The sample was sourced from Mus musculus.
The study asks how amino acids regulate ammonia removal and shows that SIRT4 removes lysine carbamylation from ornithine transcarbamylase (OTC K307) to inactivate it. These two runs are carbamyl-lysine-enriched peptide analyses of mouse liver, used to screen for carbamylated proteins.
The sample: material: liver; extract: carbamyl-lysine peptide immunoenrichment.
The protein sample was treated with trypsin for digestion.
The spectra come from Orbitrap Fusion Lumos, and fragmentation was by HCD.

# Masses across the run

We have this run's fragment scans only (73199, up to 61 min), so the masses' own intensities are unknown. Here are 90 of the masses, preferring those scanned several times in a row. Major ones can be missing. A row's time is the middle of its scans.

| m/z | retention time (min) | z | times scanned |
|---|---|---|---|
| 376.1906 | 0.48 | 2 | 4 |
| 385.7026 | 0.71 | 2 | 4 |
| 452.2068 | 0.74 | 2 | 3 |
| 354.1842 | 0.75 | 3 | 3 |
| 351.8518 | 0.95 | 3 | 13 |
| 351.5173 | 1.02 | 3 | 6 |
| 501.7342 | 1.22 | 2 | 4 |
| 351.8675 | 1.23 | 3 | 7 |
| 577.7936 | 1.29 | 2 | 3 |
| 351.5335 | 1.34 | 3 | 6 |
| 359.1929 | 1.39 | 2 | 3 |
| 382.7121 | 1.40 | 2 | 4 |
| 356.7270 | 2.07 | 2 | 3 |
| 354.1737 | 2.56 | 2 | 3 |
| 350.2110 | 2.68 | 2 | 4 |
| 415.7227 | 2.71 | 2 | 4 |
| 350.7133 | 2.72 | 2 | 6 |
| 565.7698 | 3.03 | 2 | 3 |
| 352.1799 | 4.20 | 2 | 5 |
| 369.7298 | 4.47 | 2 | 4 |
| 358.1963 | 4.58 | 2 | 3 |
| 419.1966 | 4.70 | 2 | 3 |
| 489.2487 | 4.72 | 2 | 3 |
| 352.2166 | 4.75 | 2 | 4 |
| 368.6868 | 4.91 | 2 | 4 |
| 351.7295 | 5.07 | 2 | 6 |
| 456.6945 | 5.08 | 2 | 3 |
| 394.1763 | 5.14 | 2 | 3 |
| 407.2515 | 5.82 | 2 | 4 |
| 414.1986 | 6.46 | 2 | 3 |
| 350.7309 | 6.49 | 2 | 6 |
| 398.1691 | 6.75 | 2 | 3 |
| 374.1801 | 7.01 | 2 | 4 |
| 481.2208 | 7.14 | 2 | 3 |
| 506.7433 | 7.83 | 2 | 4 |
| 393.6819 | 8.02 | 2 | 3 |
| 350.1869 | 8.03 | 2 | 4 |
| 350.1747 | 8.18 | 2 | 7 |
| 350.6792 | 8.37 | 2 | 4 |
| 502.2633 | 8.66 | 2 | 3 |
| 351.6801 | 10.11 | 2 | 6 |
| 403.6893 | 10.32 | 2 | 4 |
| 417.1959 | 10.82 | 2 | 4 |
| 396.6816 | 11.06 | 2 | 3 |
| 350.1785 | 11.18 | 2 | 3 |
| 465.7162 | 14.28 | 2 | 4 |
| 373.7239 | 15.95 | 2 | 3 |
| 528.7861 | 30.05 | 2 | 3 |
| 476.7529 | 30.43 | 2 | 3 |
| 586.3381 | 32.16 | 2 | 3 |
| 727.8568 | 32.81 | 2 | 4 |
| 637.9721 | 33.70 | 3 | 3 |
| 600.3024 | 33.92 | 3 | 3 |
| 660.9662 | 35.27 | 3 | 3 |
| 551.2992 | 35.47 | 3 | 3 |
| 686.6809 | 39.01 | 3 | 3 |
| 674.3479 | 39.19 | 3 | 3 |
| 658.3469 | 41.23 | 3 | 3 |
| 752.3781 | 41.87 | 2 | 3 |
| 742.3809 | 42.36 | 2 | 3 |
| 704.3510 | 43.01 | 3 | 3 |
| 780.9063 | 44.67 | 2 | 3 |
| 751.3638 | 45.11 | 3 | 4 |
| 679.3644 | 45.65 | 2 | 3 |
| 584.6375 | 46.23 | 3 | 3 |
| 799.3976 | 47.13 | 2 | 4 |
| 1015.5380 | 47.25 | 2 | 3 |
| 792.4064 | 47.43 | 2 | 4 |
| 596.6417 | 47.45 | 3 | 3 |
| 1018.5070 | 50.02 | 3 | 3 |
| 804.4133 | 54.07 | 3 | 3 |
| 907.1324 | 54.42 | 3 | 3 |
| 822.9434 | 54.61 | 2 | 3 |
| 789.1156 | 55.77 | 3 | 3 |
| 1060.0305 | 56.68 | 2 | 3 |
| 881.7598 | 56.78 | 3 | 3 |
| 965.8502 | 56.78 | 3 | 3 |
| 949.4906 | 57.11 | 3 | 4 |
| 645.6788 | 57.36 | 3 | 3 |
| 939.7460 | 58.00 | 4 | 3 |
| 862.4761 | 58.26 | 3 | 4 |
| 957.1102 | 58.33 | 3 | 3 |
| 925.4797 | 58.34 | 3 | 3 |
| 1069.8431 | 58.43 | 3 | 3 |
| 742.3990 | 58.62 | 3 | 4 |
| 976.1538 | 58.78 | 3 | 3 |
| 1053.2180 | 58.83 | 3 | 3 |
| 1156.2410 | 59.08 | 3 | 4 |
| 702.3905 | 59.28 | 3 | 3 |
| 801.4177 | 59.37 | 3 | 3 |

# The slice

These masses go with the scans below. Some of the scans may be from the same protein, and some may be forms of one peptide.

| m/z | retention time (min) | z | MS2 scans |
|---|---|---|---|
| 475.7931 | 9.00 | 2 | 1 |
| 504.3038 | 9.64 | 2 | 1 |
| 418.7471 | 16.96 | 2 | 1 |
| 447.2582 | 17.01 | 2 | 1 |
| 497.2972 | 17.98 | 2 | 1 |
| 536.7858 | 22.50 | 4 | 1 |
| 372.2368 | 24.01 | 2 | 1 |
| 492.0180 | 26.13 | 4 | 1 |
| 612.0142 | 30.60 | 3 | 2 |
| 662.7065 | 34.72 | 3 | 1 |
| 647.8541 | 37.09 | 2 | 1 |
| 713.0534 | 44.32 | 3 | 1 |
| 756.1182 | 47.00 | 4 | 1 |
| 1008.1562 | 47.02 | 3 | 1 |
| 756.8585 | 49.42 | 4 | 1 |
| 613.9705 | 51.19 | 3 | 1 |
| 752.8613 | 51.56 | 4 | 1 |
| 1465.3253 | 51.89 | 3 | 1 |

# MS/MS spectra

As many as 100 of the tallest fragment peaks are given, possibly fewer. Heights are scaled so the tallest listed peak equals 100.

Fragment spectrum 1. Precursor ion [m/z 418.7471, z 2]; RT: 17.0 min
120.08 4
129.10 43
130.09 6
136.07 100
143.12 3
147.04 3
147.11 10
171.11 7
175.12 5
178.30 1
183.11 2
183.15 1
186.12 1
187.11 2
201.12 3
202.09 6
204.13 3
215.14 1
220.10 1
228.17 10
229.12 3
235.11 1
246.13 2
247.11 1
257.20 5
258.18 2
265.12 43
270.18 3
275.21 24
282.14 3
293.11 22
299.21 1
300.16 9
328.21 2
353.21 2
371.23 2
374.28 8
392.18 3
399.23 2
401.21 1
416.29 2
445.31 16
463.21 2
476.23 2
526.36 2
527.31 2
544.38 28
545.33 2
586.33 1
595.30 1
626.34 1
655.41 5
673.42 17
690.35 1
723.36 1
Suggested sequence: YEVAVKK, probability 99%
Source protein: Peroxisomal acyl-coenzyme A oxidase 1 (Acox1, Q9R0H0)
Fragment matches:
- 147.11: y1
- 275.21: y2
- 374.28: y3
- 445.31: y4
- 544.38: y5
- 673.42: y6
- 293.11: b2
- 392.18: b3
- 463.21: b4
- 129.10: y1-H2O
- 130.09: y1-NH3
- 257.20: y2-H2O
- 258.18: y2-NH3
- 655.41: y6-H2O
- 328.21: y6-H2O^2+
- 265.12: a2
- 143.12: int. VA-CO
- 171.11: int. VA
- 201.12: int. EV-CO
- 228.17: int. VK
- 229.12: int. EV
- 270.18: int. VAV
- 282.14: int. EVA-H2O
- 299.21: int. AVK
- 300.16: int. EVA
- 399.23: int. EVAV
- 136.07: Imm-Y

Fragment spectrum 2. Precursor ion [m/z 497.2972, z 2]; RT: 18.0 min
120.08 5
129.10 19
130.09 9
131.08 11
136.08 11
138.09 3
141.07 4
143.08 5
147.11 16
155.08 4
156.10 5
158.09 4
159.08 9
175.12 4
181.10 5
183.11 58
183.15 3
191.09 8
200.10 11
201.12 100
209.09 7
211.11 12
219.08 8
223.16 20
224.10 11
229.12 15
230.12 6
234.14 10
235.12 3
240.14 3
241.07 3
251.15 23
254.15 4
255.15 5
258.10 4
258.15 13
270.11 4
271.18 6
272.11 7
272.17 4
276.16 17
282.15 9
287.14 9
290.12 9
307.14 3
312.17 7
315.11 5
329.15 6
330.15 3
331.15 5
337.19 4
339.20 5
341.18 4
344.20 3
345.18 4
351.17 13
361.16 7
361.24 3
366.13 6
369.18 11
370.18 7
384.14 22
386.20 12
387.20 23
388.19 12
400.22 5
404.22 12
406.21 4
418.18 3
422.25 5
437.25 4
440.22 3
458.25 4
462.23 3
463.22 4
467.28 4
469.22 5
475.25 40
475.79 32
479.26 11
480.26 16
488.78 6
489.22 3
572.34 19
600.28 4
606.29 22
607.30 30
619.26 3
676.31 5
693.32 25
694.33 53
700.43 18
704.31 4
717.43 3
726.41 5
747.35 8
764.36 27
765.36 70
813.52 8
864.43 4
Suggested sequence: unknown

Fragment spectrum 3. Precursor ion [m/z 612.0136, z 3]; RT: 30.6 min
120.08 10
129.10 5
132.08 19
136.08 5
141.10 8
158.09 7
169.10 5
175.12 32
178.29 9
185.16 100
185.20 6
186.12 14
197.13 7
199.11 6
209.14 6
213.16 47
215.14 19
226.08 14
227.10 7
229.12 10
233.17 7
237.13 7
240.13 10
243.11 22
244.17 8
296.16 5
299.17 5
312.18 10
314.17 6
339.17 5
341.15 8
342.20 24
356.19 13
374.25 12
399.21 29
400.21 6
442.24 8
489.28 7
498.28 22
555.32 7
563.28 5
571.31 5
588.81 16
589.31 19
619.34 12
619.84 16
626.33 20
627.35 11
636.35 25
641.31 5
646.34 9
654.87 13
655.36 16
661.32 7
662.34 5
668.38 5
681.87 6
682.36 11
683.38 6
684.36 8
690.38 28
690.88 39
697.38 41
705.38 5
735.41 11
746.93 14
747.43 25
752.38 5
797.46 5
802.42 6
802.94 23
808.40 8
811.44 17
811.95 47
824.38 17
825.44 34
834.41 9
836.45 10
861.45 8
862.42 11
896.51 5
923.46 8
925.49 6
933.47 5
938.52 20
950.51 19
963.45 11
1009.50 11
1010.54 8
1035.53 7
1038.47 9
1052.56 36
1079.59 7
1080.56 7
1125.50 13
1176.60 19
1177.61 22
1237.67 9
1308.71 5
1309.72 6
Suggested sequence: LVEIAAK[Carbamidomethyl]NLQAQVSHR, probability 90%
Source protein: Peroxisomal acyl-coenzyme A oxidase 1 (Acox1, Q9R0H0)
Fragment matches:
- 175.12: y1
- 312.18: y2
- 399.21: y3
- 498.28: y4
- 626.33: y5
- 697.38: y6
- 825.44: y7
- 938.52: y8
- 1052.56: y9
- 1237.67: y10
- 619.34: y10^2+
- 1308.71: y11
- 654.87: y11^2+
- 690.38: y12^2+
- 746.93: y13^2+
- 811.44: y14^2+
- 213.16: b2
- 342.20: b3
- 896.51: b8
- 158.09: y1-NH3
- 808.40: y7-NH3
- 1035.53: y9-NH3
- 646.34: y11-NH3^2+
- 681.87: y12-NH3^2+
- 802.42: y14-H2O^2+
- 802.94: y14-NH3^2+
- 185.16: a2
- 229.12: int. VE
- 296.16: int. EIA-H2O
- 314.17: int. EIA
- 442.24: int. AAK[Carbamidomethyl]N
- 619.84: y10^2+ isotope
- 655.36: y11^2+ isotope
- 690.88: y12^2+ isotope
- 747.43: y13^2+ isotope
- 1309.72: y11 isotope

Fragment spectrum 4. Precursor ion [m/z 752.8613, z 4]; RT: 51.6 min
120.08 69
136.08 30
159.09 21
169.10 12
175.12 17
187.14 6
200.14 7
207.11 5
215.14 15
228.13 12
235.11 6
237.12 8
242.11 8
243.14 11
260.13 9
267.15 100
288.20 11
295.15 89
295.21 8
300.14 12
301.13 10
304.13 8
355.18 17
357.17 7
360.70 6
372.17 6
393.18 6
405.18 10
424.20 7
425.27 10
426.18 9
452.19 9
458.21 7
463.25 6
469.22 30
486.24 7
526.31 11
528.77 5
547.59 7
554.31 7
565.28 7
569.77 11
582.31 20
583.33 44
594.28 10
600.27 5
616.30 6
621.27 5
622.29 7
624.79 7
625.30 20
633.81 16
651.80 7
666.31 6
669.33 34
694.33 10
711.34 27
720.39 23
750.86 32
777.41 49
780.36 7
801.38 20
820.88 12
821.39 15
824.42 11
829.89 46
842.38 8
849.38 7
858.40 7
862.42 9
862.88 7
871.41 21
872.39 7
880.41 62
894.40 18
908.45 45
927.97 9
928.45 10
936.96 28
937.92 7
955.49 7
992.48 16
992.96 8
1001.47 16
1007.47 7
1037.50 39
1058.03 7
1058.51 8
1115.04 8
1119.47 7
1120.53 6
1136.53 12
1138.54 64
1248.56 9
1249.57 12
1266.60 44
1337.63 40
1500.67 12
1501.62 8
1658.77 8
Suggested sequence: FFMPAWNLEITGTYAQTEMGHGTHLR, probability 99%
Source protein: a variant or close relative of Peroxisomal acyl-coenzyme A oxidase 1 (Acox1, Q9R0H0)
Fragment matches:
- 175.12: y1
- 288.20: y2
- 425.27: y3
- 526.31: y4
- 583.33: y5
- 720.39: y6
- 360.70: y6^2+
- 777.41: y7
- 908.45: y8
- 1037.50: y9
- 1138.54: y10
- 569.77: y10^2+
- 1266.60: y11
- 633.81: y11^2+
- 1337.63: y12
- 669.33: y12^2+
- 750.86: y13^2+
- 801.38: y14^2+
- 1658.77: y15
- 829.89: y15^2+
- 880.41: y16^2+
- 936.96: y17^2+
- 1001.47: y18^2+
- 1058.03: y19^2+
- 1115.04: y20^2+
- 295.15: b2
- 426.18: b3
- 594.28: b5
- 780.36: b6
- 894.40: b7
- 1007.47: b8
- 1136.53: b9
- 1120.53: y10-H2O
- 1249.57: y11-NH3
- 624.79: y11-H2O^2+
- 625.30: y11-NH3^2+
- 820.88: y15-H2O^2+
- 871.41: y16-H2O^2+
- 928.45: y17-NH3^2+
- 992.48: y18-H2O^2+
- 992.96: y18-NH3^2+
- 267.15: a2
- 169.10: int. PA
- 200.14: int. NL-CO
- 207.11: int. YA-CO
- 215.14: int. IT
- 228.13: int. NL
- 235.11: int. YA
- 242.11: int. TGT-H2O
- 243.14: int. LE
- 260.13: int. TGT
- 300.14: int. MPA
- 301.13: int. WN
- 393.18: int. GTYA
- 469.22: int. PAWN
- 582.31: int. PAWNL
- 711.34: int. PAWNLE
- 120.08: Imm-F
- 136.08: Imm-Y
- 159.09: Imm-W

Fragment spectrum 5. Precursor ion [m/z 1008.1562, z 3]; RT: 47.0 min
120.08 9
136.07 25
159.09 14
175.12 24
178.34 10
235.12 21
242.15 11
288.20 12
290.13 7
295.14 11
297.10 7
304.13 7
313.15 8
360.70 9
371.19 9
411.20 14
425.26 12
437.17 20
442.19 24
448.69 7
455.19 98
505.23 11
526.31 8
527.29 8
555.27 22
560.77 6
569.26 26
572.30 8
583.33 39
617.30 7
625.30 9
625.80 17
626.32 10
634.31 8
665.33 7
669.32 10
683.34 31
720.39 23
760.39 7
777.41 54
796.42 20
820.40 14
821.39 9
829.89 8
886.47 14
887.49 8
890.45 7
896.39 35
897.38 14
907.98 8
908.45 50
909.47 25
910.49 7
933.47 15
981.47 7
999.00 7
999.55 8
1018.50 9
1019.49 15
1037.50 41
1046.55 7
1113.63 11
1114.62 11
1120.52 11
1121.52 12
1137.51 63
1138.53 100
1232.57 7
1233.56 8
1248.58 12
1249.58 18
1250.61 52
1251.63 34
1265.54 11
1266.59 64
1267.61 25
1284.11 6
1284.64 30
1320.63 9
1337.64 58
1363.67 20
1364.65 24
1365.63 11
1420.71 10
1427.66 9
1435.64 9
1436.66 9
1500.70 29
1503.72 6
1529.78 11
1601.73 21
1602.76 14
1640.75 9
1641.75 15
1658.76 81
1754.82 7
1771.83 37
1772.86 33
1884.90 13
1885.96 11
Suggested sequence: WMHPSQELQIIGTYAQTEMGHGTHLR isolated at M+1, probability 99%
Source protein: Peroxisomal acyl-coenzyme A oxidase 1 (Acox1, Q9R0H0)
Fragment matches:
- 175.12: y1
- 288.20: y2
- 425.26: y3
- 526.31: y4
- 583.33: y5
- 720.39: y6
- 360.70: y6^2+
- 777.41: y7
- 908.45: y8
- 1037.50: y9
- 1138.53: y10
- 1266.59: y11
- 1337.64: y12
- 669.32: y12^2+
- 1500.70: y13
- 1601.73: y14
- 1658.76: y15
- 829.89: y15^2+
- 1771.83: y16
- 455.19: b3
- 448.69: b7^2+
- 505.23: b8^2+
- 1137.51: b9
- 569.26: b9^2+
- 1250.61: b10
- 625.80: b10^2+
- 1363.67: b11
- 1420.71: b12
- 1248.58: b22^2+
- 760.39: y7-NH3
- 890.45: y8-H2O
- 1019.49: y9-H2O
- 1120.52: y10-H2O
- 1121.52: y10-NH3
- 560.77: y10-H2O^2+
- 1249.58: y11-NH3
- 625.30: y11-NH3^2+
- 1320.63: y12-NH3
- 1640.75: y15-H2O
- 1641.75: y15-NH3
- 821.39: y15-NH3^2+
- 1754.82: y16-NH3
- 437.17: b3-H2O
- 1232.57: b10-H2O
- 1233.56: b10-NH3
- 617.30: b10-NH3^2+
- 1503.72: b13-H2O
- 290.13: a2
- 295.14: int. PSQ-H2O
- 313.15: int. PSQ
- 371.19: int. QEL
- 442.19: int. PSQE
- 555.27: int. PSQEL
- 683.34: int. PSQELQ
- 136.07: Imm-Y
- 159.09: Imm-W

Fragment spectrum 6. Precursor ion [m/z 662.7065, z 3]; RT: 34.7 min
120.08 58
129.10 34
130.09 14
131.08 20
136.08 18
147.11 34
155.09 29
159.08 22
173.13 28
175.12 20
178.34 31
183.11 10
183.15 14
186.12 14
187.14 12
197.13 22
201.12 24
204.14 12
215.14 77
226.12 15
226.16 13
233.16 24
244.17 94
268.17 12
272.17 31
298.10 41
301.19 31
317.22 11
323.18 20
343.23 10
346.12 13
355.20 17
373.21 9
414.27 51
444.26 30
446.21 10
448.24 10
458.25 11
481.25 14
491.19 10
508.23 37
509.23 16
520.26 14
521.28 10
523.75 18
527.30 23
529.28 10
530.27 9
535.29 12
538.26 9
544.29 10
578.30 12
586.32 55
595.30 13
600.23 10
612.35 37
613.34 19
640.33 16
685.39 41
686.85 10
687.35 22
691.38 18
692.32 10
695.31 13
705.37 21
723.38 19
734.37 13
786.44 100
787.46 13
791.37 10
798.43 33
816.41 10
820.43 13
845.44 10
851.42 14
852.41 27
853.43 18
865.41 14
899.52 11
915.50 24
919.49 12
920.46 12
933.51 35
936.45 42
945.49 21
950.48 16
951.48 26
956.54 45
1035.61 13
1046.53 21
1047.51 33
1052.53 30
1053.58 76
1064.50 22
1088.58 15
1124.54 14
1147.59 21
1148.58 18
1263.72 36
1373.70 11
Suggested sequence: EIGTHK[Carbamidomethyl]PLPGITVGDIGPK, probability 70%
Source protein: Peroxisomal acyl-coenzyme A oxidase 1 (Acox1, Q9R0H0), if the peptide is right
Fragment matches:
- 147.11: y1
- 244.17: y2
- 301.19: y3
- 414.27: y4
- 586.32: y6
- 685.39: y7
- 786.44: y8
- 899.52: y9
- 956.54: y10
- 1053.58: y11
- 527.30: y11^2+
- 1263.72: y13
- 538.26: b5
- 723.38: b6
- 820.43: b7
- 933.51: b8
- 544.29: b10^2+
- 129.10: y1-H2O
- 130.09: y1-NH3
- 705.37: b6-H2O
- 915.50: b8-H2O
- 458.25: b8-H2O^2+
- 535.29: b10-H2O^2+
- 215.14: a2
- 481.25: int. GTHK[Carbamidomethyl]

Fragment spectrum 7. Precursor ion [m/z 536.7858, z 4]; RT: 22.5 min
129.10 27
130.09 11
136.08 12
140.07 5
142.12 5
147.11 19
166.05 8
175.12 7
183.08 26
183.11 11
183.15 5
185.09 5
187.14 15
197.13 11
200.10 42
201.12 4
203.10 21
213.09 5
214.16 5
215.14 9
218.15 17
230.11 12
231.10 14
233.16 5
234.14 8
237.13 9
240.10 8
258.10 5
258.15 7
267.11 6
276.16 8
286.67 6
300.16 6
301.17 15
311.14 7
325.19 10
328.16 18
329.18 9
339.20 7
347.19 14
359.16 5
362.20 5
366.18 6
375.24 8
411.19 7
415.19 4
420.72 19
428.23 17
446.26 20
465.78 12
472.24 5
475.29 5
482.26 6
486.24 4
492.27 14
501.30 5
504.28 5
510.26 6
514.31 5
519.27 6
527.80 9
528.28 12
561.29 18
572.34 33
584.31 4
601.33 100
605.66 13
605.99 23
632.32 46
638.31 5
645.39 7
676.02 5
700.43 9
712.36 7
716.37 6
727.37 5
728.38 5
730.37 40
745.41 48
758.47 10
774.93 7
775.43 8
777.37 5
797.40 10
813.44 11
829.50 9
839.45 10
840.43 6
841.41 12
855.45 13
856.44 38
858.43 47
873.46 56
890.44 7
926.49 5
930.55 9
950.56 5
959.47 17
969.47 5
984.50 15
Suggested sequence: TEVHESYYK[Carbamidomethyl]HLKPLQSK, probability 30%
Source protein: Peroxisomal acyl-coenzyme A oxidase 1 (Acox1, Q9R0H0), if the peptide is right
Fragment matches:
- 147.11: y1
- 234.14: y2
- 362.20: y3
- 475.29: y4
- 572.34: y5
- 286.67: y5^2+
- 700.43: y6
- 774.93: y12^2+
- 839.45: y13^2+
- 605.66: y14^3+
- 231.10: b2
- 129.10: y1-H2O
- 130.09: y1-NH3
- 213.09: b2-H2O
- 203.10: a2
- 136.08: Imm-Y
- 605.99: y14^3+ isotope
- 775.43: y12^2+ isotope

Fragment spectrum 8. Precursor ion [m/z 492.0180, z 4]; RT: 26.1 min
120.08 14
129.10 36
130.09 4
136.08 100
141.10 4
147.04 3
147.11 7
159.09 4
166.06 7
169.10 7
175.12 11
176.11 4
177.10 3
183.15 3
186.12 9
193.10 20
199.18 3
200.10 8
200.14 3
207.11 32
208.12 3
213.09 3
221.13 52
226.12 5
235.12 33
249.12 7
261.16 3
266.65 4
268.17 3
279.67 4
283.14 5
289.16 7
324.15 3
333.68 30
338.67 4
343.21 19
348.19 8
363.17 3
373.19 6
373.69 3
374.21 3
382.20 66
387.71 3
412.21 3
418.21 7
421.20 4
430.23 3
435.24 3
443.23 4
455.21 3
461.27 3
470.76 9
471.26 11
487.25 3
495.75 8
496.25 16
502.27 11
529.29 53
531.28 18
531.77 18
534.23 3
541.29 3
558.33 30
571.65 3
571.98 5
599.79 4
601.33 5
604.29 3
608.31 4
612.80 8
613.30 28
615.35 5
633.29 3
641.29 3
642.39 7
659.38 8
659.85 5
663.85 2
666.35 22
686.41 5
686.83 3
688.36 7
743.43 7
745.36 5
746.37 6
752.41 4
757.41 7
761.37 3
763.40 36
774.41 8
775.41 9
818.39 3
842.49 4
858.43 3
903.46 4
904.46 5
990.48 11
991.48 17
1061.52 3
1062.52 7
Suggested sequence: YAQVKPDGTYVK[Carbamidomethyl]PLSNK, probability 45%; alternatively YAQVK[Carbamidomethyl]PDGTYVKPLSNK, probability 25%
Source protein: Peroxisomal acyl-coenzyme A oxidase 1 (Acox1, Q9R0H0), if the peptide is right
Fragment matches, assuming the first:
- 147.11: y1
- 261.16: y2
- 348.19: y3
- 461.27: y4
- 558.33: y5
- 279.67: y5^2+
- 743.43: y6
- 842.49: y7
- 688.36: y12^2+
- 752.41: y13^2+
- 601.33: y16^3+
- 363.17: b3
- 430.23: b8^2+
- 129.10: y1-H2O
- 130.09: y1-NH3
- 541.29: y5-NH3
- 207.11: a2
- 633.29: int. PDGTYV
- 136.08: Imm-Y
- 208.12: a2 isotope

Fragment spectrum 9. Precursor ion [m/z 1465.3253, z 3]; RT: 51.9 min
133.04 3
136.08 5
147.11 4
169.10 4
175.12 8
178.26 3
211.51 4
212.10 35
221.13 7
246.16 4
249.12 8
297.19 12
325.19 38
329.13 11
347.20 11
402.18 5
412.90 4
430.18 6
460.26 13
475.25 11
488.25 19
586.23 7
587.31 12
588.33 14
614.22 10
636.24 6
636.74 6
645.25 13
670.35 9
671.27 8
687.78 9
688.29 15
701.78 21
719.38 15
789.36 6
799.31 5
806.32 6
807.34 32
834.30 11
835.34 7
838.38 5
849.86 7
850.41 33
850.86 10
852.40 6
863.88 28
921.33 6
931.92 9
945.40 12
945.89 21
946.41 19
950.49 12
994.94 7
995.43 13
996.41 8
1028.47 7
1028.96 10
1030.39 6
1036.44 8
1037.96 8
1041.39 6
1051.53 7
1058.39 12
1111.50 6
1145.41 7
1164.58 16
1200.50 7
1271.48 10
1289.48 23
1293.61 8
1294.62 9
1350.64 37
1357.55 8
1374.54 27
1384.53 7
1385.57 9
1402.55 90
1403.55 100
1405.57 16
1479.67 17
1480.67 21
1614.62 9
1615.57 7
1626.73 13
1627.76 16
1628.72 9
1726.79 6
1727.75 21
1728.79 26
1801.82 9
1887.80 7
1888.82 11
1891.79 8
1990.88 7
Suggested sequence: MAC[Carbamidomethyl]GGHGYSHSSGIPNIYVTFTPAC[Carbamidomethyl]TFEGENTVMMLQTAR isolated at M+1, probability 95%
Source protein: Peroxisomal acyl-coenzyme A oxidase 1 (Acox1, Q9R0H0)
Fragment matches:
- 175.12: y1
- 246.16: y2
- 347.20: y3
- 475.25: y4
- 588.33: y5
- 719.38: y6
- 850.41: y7
- 1164.58: y10
- 1293.61: y11
- 1350.64: y12
- 1479.67: y13
- 1626.73: y14
- 1887.80: y16
- 1028.47: y18^2+
- 614.22: b6
- 834.30: b8
- 921.33: b9
- 1058.39: b10
- 1145.41: b11
- 1289.48: b13
- 645.25: b13^2+
- 1402.55: b14
- 701.78: b14^2+
- 807.34: b16^2+
- 863.88: b17^2+
- 945.40: b18^2+
- 994.94: b19^2+
- 1271.48: b13-H2O
- 636.24: b13-H2O^2+
- 1384.53: b14-H2O
- 1036.44: b20-H2O^2+
- 1030.39: a10
- 325.19: int. IPN
- 488.25: int. PNIY
- 133.04: Imm-C(cam)
- 136.08: Imm-Y
- 945.89: b18^2+ isotope
- 995.43: b19^2+ isotope
- 1294.62: y11 isotope
- 1403.55: b14 isotope
- 1480.67: y13 isotope

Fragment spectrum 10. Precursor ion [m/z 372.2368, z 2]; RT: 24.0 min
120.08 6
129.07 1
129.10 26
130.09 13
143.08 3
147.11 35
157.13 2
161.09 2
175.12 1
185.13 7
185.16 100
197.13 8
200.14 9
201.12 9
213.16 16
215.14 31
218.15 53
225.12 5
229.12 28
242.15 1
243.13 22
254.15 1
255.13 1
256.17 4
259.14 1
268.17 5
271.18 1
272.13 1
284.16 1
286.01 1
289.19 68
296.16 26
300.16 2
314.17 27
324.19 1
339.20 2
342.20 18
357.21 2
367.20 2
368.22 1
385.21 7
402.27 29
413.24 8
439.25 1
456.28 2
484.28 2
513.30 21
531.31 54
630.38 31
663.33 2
Against scan 3, the neutral mass is about 1090.56 Da lighter. The peaks in common include that scan's b2 and b3. Moved by the same mass: scan 3's y10 to 147.11 (y1 here), y11 to 218.15 (y2 here).
Suggested sequence: LVEIAAK, probability 99%
Source protein: Peroxisomal acyl-coenzyme A oxidase 1 (Acox1, Q9R0H0)
Fragment matches:
- 147.11: y1
- 218.15: y2
- 289.19: y3
- 402.27: y4
- 531.31: y5
- 630.38: y6
- 213.16: b2
- 342.20: b3
- 129.10: y1-H2O
- 130.09: y1-NH3
- 200.14: y2-H2O
- 201.12: y2-NH3
- 271.18: y3-H2O
- 513.30: y5-H2O
- 324.19: b3-H2O
- 185.16: a2
- 143.08: int. AA
- 215.14: int. EI-CO
- 225.12: int. EI-H2O
- 229.12: int. VE
- 243.13: int. EI
- 256.17: int. IAA
- 296.16: int. EIA-H2O
- 314.17: int. EIA
- 413.24: int. VEIA

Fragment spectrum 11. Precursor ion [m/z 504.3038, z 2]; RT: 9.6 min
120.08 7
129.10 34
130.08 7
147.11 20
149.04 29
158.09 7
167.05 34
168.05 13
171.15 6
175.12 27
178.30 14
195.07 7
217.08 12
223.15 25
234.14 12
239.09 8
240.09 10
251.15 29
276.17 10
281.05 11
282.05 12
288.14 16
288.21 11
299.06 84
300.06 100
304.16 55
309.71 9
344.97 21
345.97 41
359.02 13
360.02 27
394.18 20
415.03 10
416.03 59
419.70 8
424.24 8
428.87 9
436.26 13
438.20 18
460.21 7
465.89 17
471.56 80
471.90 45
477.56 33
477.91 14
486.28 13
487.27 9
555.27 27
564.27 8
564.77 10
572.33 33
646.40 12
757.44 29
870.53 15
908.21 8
Suggested sequence: HLK[Carbamidomethyl]PLQSK, probability 90%
Source protein: Peroxisomal acyl-coenzyme A oxidase 1 (Acox1, Q9R0H0)
Fragment matches:
- 147.11: y1
- 234.14: y2
- 572.33: y5
- 757.44: y6
- 870.53: y7
- 251.15: b2
- 436.26: b3
- 646.40: b5
- 129.10: y1-H2O
- 130.08: y1-NH3
- 223.15: a2

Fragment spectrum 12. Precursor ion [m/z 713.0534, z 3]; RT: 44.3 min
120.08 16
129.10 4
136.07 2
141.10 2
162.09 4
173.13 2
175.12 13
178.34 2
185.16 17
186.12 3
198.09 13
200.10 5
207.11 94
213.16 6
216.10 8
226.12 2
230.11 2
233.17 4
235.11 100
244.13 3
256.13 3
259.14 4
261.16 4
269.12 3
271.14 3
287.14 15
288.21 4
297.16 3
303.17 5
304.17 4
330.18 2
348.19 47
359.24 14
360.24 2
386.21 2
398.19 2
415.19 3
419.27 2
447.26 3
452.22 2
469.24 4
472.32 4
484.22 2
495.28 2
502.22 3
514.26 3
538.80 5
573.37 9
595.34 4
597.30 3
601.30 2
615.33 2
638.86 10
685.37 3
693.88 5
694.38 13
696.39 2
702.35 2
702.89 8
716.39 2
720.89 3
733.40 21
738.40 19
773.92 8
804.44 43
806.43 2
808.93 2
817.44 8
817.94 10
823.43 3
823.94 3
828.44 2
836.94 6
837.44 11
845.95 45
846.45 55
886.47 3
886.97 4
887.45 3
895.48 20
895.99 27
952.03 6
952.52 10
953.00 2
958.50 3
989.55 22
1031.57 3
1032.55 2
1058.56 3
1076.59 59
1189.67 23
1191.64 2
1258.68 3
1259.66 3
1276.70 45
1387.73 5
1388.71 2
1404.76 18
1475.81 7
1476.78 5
Suggested sequence: SFLVGSAAQSLSK[Carbamidomethyl]AC[Carbamidomethyl]TIAIR, probability 90%
Source protein: Peroxisomal acyl-coenzyme A oxidase 1 (Acox1, Q9R0H0)
Fragment matches:
- 175.12: y1
- 288.21: y2
- 359.24: y3
- 472.32: y4
- 573.37: y5
- 733.40: y6
- 804.44: y7
- 989.55: y8
- 495.28: y8^2+
- 1076.59: y9
- 538.80: y9^2+
- 1189.67: y10
- 595.34: y10^2+
- 1276.70: y11
- 638.86: y11^2+
- 1475.81: y13
- 738.40: y13^2+
- 773.92: y14^2+
- 817.44: y15^2+
- 845.95: y16^2+
- 895.48: y17^2+
- 952.03: y18^2+
- 235.11: b2
- 348.19: b3
- 447.26: b4
- 1404.76: b14
- 702.89: b14^2+
- 1058.56: y9-H2O
- 1258.68: y11-H2O
- 1259.66: y11-NH3
- 808.93: y15-NH3^2+
- 836.94: y16-H2O^2+
- 837.44: y16-NH3^2+
- 886.47: y17-H2O^2+
- 886.97: y17-NH3^2+
- 330.18: b3-H2O
- 1387.73: b14-NH3
- 693.88: b14-H2O^2+
- 207.11: a2
- 419.27: a4
- 185.16: int. LV-CO
- 198.09: int. QS-H2O
- 200.10: int. AQ
- 213.16: int. LV
- 216.10: int. QS
- 226.12: int. VGS-H2O
- 230.11: int. SAA
- 233.17: int. FL-CO
- 244.13: int. VGS
- 261.16: int. FL
- 269.12: int. AQS-H2O
- 271.14: int. AAQ
- 287.14: int. AQS
- 120.08: Imm-F
- 817.94: y15^2+ isotope
- 846.45: y16^2+ isotope
- 895.99: y17^2+ isotope
- 952.52: y18^2+ isotope

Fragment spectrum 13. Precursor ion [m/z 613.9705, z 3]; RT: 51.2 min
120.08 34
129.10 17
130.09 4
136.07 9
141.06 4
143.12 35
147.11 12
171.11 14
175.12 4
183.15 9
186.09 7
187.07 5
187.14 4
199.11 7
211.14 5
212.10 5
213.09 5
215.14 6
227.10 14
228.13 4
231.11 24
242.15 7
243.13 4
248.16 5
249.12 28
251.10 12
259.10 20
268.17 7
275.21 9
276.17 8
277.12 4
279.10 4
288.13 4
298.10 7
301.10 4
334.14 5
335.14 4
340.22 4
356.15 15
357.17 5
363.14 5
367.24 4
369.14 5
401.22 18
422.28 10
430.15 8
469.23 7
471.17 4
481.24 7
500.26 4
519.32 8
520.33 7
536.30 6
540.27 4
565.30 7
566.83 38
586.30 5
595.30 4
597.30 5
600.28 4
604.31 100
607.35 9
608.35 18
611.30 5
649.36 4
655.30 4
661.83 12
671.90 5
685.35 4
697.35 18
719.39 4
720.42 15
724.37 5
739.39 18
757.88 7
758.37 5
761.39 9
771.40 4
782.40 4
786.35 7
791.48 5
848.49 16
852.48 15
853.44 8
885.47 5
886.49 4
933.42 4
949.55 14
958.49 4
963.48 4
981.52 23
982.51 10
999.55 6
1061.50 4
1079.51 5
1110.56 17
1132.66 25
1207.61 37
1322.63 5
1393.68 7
Suggested sequence: EFGIADPEEIMWFKK, probability 99%
Source protein: Peroxisomal acyl-coenzyme A oxidase 1 (Acox1, Q9R0H0)
Fragment matches:
- 147.11: y1
- 275.21: y2
- 422.28: y3
- 608.35: y4
- 739.39: y5
- 852.48: y6
- 981.52: y7
- 1110.56: y8
- 1207.61: y9
- 604.31: y9^2+
- 1322.63: y10
- 661.83: y10^2+
- 1393.68: y11
- 697.35: y11^2+
- 782.40: y13^2+
- 277.12: b2
- 334.14: b3
- 129.10: y1-H2O
- 130.09: y1-NH3
- 595.30: y9-H2O^2+
- 259.10: b2-H2O
- 500.26: b5-H2O
- 249.12: a2
- 143.12: int. GI-CO
- 171.11: int. GI
- 187.07: int. AD
- 199.11: int. PE-CO
- 213.09: int. DP
- 215.14: int. EI-CO
- 227.10: int. PE
- 242.15: int. GIA
- 243.13: int. EI
- 276.17: int. FK
- 356.15: int. PEE
- 357.17: int. GIAD
- 469.23: int. PEEI
- 471.17: int. DPEE
- 786.35: int. PEEIMW
- 120.08: Imm-F

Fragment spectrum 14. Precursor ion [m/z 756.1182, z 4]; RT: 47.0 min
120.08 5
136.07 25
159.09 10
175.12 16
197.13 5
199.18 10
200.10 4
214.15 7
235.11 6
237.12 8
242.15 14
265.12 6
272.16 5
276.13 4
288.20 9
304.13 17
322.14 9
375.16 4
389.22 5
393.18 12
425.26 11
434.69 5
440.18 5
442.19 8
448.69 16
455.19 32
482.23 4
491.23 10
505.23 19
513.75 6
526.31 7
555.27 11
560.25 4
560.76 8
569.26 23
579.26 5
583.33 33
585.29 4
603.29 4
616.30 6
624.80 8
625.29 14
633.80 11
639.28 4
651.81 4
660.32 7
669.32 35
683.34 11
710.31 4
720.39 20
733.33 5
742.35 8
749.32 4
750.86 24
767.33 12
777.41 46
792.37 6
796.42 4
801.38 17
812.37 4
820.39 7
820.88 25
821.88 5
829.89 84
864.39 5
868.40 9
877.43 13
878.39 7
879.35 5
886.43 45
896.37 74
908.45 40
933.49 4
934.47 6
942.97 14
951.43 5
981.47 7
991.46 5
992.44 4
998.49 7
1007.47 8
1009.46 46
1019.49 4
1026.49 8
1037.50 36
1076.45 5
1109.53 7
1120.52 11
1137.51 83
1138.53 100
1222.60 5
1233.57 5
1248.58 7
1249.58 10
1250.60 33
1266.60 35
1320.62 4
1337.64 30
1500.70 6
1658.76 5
Suggested sequence: WMHPSQELQIIGTYAQTEMGHGTHLR, probability 99%
Source protein: Peroxisomal acyl-coenzyme A oxidase 1 (Acox1, Q9R0H0)
Fragment matches:
- 175.12: y1
- 288.20: y2
- 425.26: y3
- 526.31: y4
- 583.33: y5
- 720.39: y6
- 777.41: y7
- 908.45: y8
- 1037.50: y9
- 1138.53: y10
- 1266.60: y11
- 633.80: y11^2+
- 1337.64: y12
- 669.32: y12^2+
- 1500.70: y13
- 750.86: y13^2+
- 801.38: y14^2+
- 1658.76: y15
- 829.89: y15^2+
- 886.43: y16^2+
- 942.97: y17^2+
- 455.19: b3
- 639.28: b5
- 767.33: b6
- 896.37: b7
- 448.69: b7^2+
- 1009.46: b8
- 505.23: b8^2+
- 1137.51: b9
- 569.26: b9^2+
- 1250.60: b10
- 1248.58: b22^2+
- 1019.49: y9-H2O
- 1249.58: y11-NH3
- 624.80: y11-H2O^2+
- 625.29: y11-NH3^2+
- 1320.62: y12-NH3
- 660.32: y12-H2O^2+
- 792.37: y14-H2O^2+
- 820.88: y15-H2O^2+
- 877.43: y16-H2O^2+
- 998.49: y18-NH3^2+
- 749.32: b6-H2O
- 375.16: b6-H2O^2+
- 879.35: b7-NH3
- 440.18: b7-NH3^2+
- 560.25: b9-H2O^2+
- 1233.57: b10-NH3
- 981.47: a8
- 1222.60: a10
- 200.10: int. AQ
- 214.15: int. LQ-CO
- 237.12: int. TY-CO
- 242.15: int. LQ
- 265.12: int. TY
- 272.16: int. IGT
- 304.13: int. GTY-H2O
- 322.14: int. GTY
- 393.18: int. GTYA
- 442.19: int. PSQE
- 683.34: int. PSQELQ
- 136.07: Imm-Y
- 159.09: Imm-W

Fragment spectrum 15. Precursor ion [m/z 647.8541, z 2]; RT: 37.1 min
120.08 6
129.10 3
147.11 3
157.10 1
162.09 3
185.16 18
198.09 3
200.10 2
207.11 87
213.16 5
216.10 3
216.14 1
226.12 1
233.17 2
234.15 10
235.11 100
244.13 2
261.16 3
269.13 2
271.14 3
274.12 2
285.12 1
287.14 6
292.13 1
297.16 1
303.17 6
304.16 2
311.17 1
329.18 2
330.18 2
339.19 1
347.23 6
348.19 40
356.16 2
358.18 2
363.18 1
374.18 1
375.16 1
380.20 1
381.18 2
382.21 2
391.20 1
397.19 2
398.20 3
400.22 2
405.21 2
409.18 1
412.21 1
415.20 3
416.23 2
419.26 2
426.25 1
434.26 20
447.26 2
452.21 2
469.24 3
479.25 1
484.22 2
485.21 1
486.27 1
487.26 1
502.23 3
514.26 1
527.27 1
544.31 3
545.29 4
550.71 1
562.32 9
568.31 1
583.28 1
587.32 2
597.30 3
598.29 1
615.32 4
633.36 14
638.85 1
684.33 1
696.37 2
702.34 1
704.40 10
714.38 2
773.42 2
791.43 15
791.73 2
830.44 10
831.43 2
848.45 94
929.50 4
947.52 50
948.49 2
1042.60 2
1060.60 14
Against scan 12, the neutral mass is about 842.44 Da lighter. Recurring here: scan 12's b2, b3 and b4. Shifted by that mass: that scan's y8 to 147.11 (y1 here), y9 to 234.15 (y2 here), y10 to 347.23 (y3 here), y11 to 434.26 (y4 here), y13 to 633.36 (y6 here).
Suggested sequence: SFLVGSAAQSLSK, probability 99%
Source protein: Peroxisomal acyl-coenzyme A oxidase 1 (Acox1, Q9R0H0)
Fragment matches:
- 147.11: y1
- 234.15: y2
- 347.23: y3
- 434.26: y4
- 562.32: y5
- 633.36: y6
- 704.40: y7
- 791.43: y8
- 848.45: y9
- 947.52: y10
- 1060.60: y11
- 235.11: b2
- 348.19: b3
- 447.26: b4
- 129.10: y1-H2O
- 544.31: y5-H2O
- 545.29: y5-NH3
- 773.42: y8-H2O
- 830.44: y9-H2O
- 831.43: y9-NH3
- 929.50: y10-H2O
- 330.18: b3-H2O
- 486.27: b5-H2O
- 207.11: a2
- 638.85: prec-H2O^2+
- 157.10: int. VG
- 185.16: int. LV-CO
- 198.09: int. QS-H2O
- 200.10: int. AQ
- 213.16: int. LV
- 216.10: int. QS
- 226.12: int. VGS-H2O
- 233.17: int. FL-CO
- 244.13: int. VGS
- 261.16: int. FL
- 269.13: int. AQS-H2O
- 271.14: int. AAQ
- 287.14: int. AQS
- 311.17: int. QSL-H2O
- 329.18: int. QSL
- 400.22: int. AQSL
- 120.08: Imm-F

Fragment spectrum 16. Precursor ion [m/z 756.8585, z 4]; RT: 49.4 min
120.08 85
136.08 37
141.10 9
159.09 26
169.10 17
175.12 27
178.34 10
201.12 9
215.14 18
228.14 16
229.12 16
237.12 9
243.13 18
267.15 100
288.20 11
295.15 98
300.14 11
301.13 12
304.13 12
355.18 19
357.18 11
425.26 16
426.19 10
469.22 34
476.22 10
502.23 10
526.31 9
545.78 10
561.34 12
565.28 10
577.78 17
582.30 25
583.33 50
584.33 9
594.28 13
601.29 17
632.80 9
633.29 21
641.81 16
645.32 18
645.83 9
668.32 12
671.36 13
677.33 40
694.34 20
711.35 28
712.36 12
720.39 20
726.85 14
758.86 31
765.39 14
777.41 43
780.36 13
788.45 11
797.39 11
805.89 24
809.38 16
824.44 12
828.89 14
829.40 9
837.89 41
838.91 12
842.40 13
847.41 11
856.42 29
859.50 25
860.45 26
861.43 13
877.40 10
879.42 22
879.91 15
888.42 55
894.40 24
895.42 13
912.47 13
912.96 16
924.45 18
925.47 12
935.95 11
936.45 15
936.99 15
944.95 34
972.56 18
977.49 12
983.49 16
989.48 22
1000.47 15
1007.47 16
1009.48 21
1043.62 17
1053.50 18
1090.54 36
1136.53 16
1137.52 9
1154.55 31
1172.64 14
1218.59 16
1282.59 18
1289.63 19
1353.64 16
Relative to scan 4, this peptide measures about 15.99 Da heavier. Shared peaks include that scan's b9, y1, y2, y3, y4, y5, y6 and y7. Shifted by that mass, divided by the ion's charge: that scan's y8 to 924.45, y9 to 1053.50, y10 to 1154.55, y10^2+ to 577.78, y11 to 1282.59.
Suggested sequence: FFMPAWNLEITGTYAQTEM[Oxidation]GHGTHLR, probability 99%
Source protein: a variant or close relative of Peroxisomal acyl-coenzyme A oxidase 1 (Acox1, Q9R0H0)
Fragment matches:
- 175.12: y1
- 288.20: y2
- 425.26: y3
- 526.31: y4
- 583.33: y5
- 720.39: y6
- 777.41: y7
- 924.45: y8
- 1053.50: y9
- 1154.55: y10
- 577.78: y10^2+
- 1282.59: y11
- 641.81: y11^2+
- 1353.64: y12
- 677.33: y12^2+
- 758.86: y13^2+
- 809.38: y14^2+
- 837.89: y15^2+
- 888.42: y16^2+
- 944.95: y17^2+
- 1009.48: y18^2+
- 295.15: b2
- 426.19: b3
- 594.28: b5
- 780.36: b6
- 894.40: b7
- 1007.47: b8
- 1136.53: b9
- 860.45: y8-CH4SO
- 1090.54: y10-CH4SO
- 1137.52: y10-NH3
- 545.78: y10-CH4SO^2+
- 632.80: y11-H2O^2+
- 633.29: y11-NH3^2+
- 645.32: y12-CH4SO^2+
- 668.32: y12-H2O^2+
- 726.85: y13-CH4SO^2+
- 805.89: y15-CH4SO^2+
- 828.89: y15-H2O^2+
- 856.42: y16-CH4SO^2+
- 879.42: y16-H2O^2+
- 879.91: y16-NH3^2+
- 912.96: y17-CH4SO^2+
- 935.95: y17-H2O^2+
- 936.45: y17-NH3^2+
- 1000.47: y18-H2O^2+
- 989.48: b8-H2O
- 267.15: a2
- 141.10: int. PA-CO
- 169.10: int. PA
- 215.14: int. IT
- 228.14: int. NL
- 243.13: int. LE
- 355.18: int. PAW
- 469.22: int. PAWN
- 582.30: int. PAWNL
- 711.35: int. PAWNLE
- 120.08: Imm-F
- 136.08: Imm-Y
- 159.09: Imm-W

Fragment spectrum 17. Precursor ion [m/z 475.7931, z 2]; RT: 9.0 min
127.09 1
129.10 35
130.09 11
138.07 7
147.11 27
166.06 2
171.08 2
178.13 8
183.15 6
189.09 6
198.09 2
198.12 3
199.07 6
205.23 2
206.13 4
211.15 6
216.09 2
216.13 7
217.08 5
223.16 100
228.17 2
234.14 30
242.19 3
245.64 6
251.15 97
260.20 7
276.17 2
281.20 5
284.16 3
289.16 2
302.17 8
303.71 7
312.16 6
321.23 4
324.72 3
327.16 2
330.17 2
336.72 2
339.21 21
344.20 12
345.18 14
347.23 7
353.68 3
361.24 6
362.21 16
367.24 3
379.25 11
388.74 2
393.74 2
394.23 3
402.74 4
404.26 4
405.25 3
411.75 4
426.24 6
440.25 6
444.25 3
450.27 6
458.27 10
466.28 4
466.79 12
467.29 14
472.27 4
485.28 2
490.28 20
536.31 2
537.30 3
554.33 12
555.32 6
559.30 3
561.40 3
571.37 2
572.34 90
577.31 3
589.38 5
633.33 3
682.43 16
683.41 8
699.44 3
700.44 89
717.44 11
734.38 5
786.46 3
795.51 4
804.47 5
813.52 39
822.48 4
Compared with scan 11, the neutral mass is about 57.02 Da lighter. Recurring here: scan 11's b2, y1, y2 and y5. Shifted by that mass: scan 11's b3 to 379.25, b5 to 589.38, y6 to 700.44, y7 to 813.52.
Suggested sequence: HLKPLQSK, probability 99%
Source protein: Peroxisomal acyl-coenzyme A oxidase 1 (Acox1, Q9R0H0)
Fragment matches:
- 147.11: y1
- 234.14: y2
- 362.21: y3
- 572.34: y5
- 700.44: y6
- 813.52: y7
- 251.15: b2
- 379.25: b3
- 589.38: b5
- 717.44: b6
- 804.47: b7
- 402.74: b7^2+
- 129.10: y1-H2O
- 130.09: y1-NH3
- 216.13: y2-H2O
- 344.20: y3-H2O
- 345.18: y3-NH3
- 458.27: y4-NH3
- 554.33: y5-H2O
- 555.32: y5-NH3
- 682.43: y6-H2O
- 683.41: y6-NH3
- 795.51: y7-H2O
- 361.24: b3-H2O
- 571.37: b5-H2O
- 699.44: b6-H2O
- 786.46: b7-H2O
- 393.74: b7-H2O^2+
- 394.23: b7-NH3^2+
- 223.16: a2
- 466.79: prec-H2O^2+
- 467.29: prec-NH3^2+
- 183.15: int. PL-CO
- 211.15: int. PL
- 426.24: int. PLQS

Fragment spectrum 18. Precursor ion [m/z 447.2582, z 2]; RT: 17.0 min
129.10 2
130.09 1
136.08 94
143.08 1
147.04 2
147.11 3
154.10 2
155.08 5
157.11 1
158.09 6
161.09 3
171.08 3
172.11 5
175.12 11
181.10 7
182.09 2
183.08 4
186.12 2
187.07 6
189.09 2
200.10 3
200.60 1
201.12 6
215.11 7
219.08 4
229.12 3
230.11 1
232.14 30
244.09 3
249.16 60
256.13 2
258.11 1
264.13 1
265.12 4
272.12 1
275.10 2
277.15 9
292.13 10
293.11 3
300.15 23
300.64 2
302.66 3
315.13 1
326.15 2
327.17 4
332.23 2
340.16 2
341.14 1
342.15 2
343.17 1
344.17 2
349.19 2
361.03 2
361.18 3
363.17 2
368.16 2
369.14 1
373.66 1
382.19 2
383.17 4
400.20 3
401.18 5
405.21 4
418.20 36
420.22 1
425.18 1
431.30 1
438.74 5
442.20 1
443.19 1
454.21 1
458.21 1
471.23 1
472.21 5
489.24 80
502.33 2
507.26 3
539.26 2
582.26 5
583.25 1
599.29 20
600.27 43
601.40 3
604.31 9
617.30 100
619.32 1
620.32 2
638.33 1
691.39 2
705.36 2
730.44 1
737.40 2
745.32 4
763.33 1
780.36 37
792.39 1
Against scan 1, the neutral mass is about 57.02 Da heavier. Recurring here: scan 1's b2 and y1. Shifted by that mass: scan 1's y2 to 332.23, y3 to 431.30, y4 to 502.33, y5 to 601.40, y6 to 730.44.
Suggested sequence: YEVAVK[Carbamidomethyl]K, probability 75%
Source protein: Peroxisomal acyl-coenzyme A oxidase 1 (Acox1, Q9R0H0), if the peptide is right
Fragment matches:
- 147.11: y1
- 332.23: y2
- 431.30: y3
- 502.33: y4
- 601.40: y5
- 730.44: y6
- 293.11: b2
- 129.10: y1-H2O
- 130.09: y1-NH3
- 275.10: b2-H2O
- 265.12: a2
- 438.74: prec-NH3^2+
- 136.08: Imm-Y

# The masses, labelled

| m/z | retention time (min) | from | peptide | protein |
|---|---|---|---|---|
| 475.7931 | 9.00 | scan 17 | HLKPLQSK | Acox1 |
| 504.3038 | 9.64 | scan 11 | HLK[Carbamidomethyl]PLQSK | Acox1 |
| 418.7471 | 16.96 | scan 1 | YEVAVKK | Acox1 |
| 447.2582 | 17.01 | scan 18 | YEVAVK[Carbamidomethyl]K (uncertain) | Acox1, if the peptide is right |
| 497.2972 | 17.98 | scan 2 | unknown | - |
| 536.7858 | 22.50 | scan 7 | TEVHESYYK[Carbamidomethyl]HLKPLQSK (only a guess) | Acox1, if the peptide is right |
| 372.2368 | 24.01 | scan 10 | LVEIAAK | Acox1 |
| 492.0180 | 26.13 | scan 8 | YAQVKPDGTYVK[Carbamidomethyl]PLSNK (only a guess) | Acox1, if the peptide is right |
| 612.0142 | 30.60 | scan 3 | LVEIAAK[Carbamidomethyl]NLQAQVSHR | Acox1 |
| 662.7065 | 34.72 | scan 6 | EIGTHK[Carbamidomethyl]PLPGITVGDIGPK (uncertain) | Acox1, if the peptide is right |
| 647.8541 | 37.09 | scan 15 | SFLVGSAAQSLSK | Acox1 |
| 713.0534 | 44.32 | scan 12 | SFLVGSAAQSLSK[Carbamidomethyl]AC[Carbamidomethyl]TIAIR | Acox1 |
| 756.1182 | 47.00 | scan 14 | WMHPSQELQIIGTYAQTEMGHGTHLR | Acox1 |
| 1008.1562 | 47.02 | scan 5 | WMHPSQELQIIGTYAQTEMGHGTHLR isolated at M+1 | Acox1 |
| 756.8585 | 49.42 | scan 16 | FFMPAWNLEITGTYAQTEM[Oxidation]GHGTHLR | a variant or close relative of Acox1 |
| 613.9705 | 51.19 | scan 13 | EFGIADPEEIMWFKK | Acox1 |
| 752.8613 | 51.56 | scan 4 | FFMPAWNLEITGTYAQTEMGHGTHLR | a variant or close relative of Acox1 |
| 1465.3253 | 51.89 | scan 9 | MAC[Carbamidomethyl]GGHGYSHSSGIPNIYVTFTPAC[Carbamidomethyl]TFEGENTVMMLQTAR isolated at M+1 | Acox1 |

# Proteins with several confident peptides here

- Scans 1, 3, 4, 5, 9, 10, 11, 12, 13, 14, 15, 16 and 17: 10 peptides of Peroxisomal acyl-coenzyme A oxidase 1 (Acox1, Q9R0H0) or of its close relatives. Scans 6, 7, 8 and 18 may belong here too.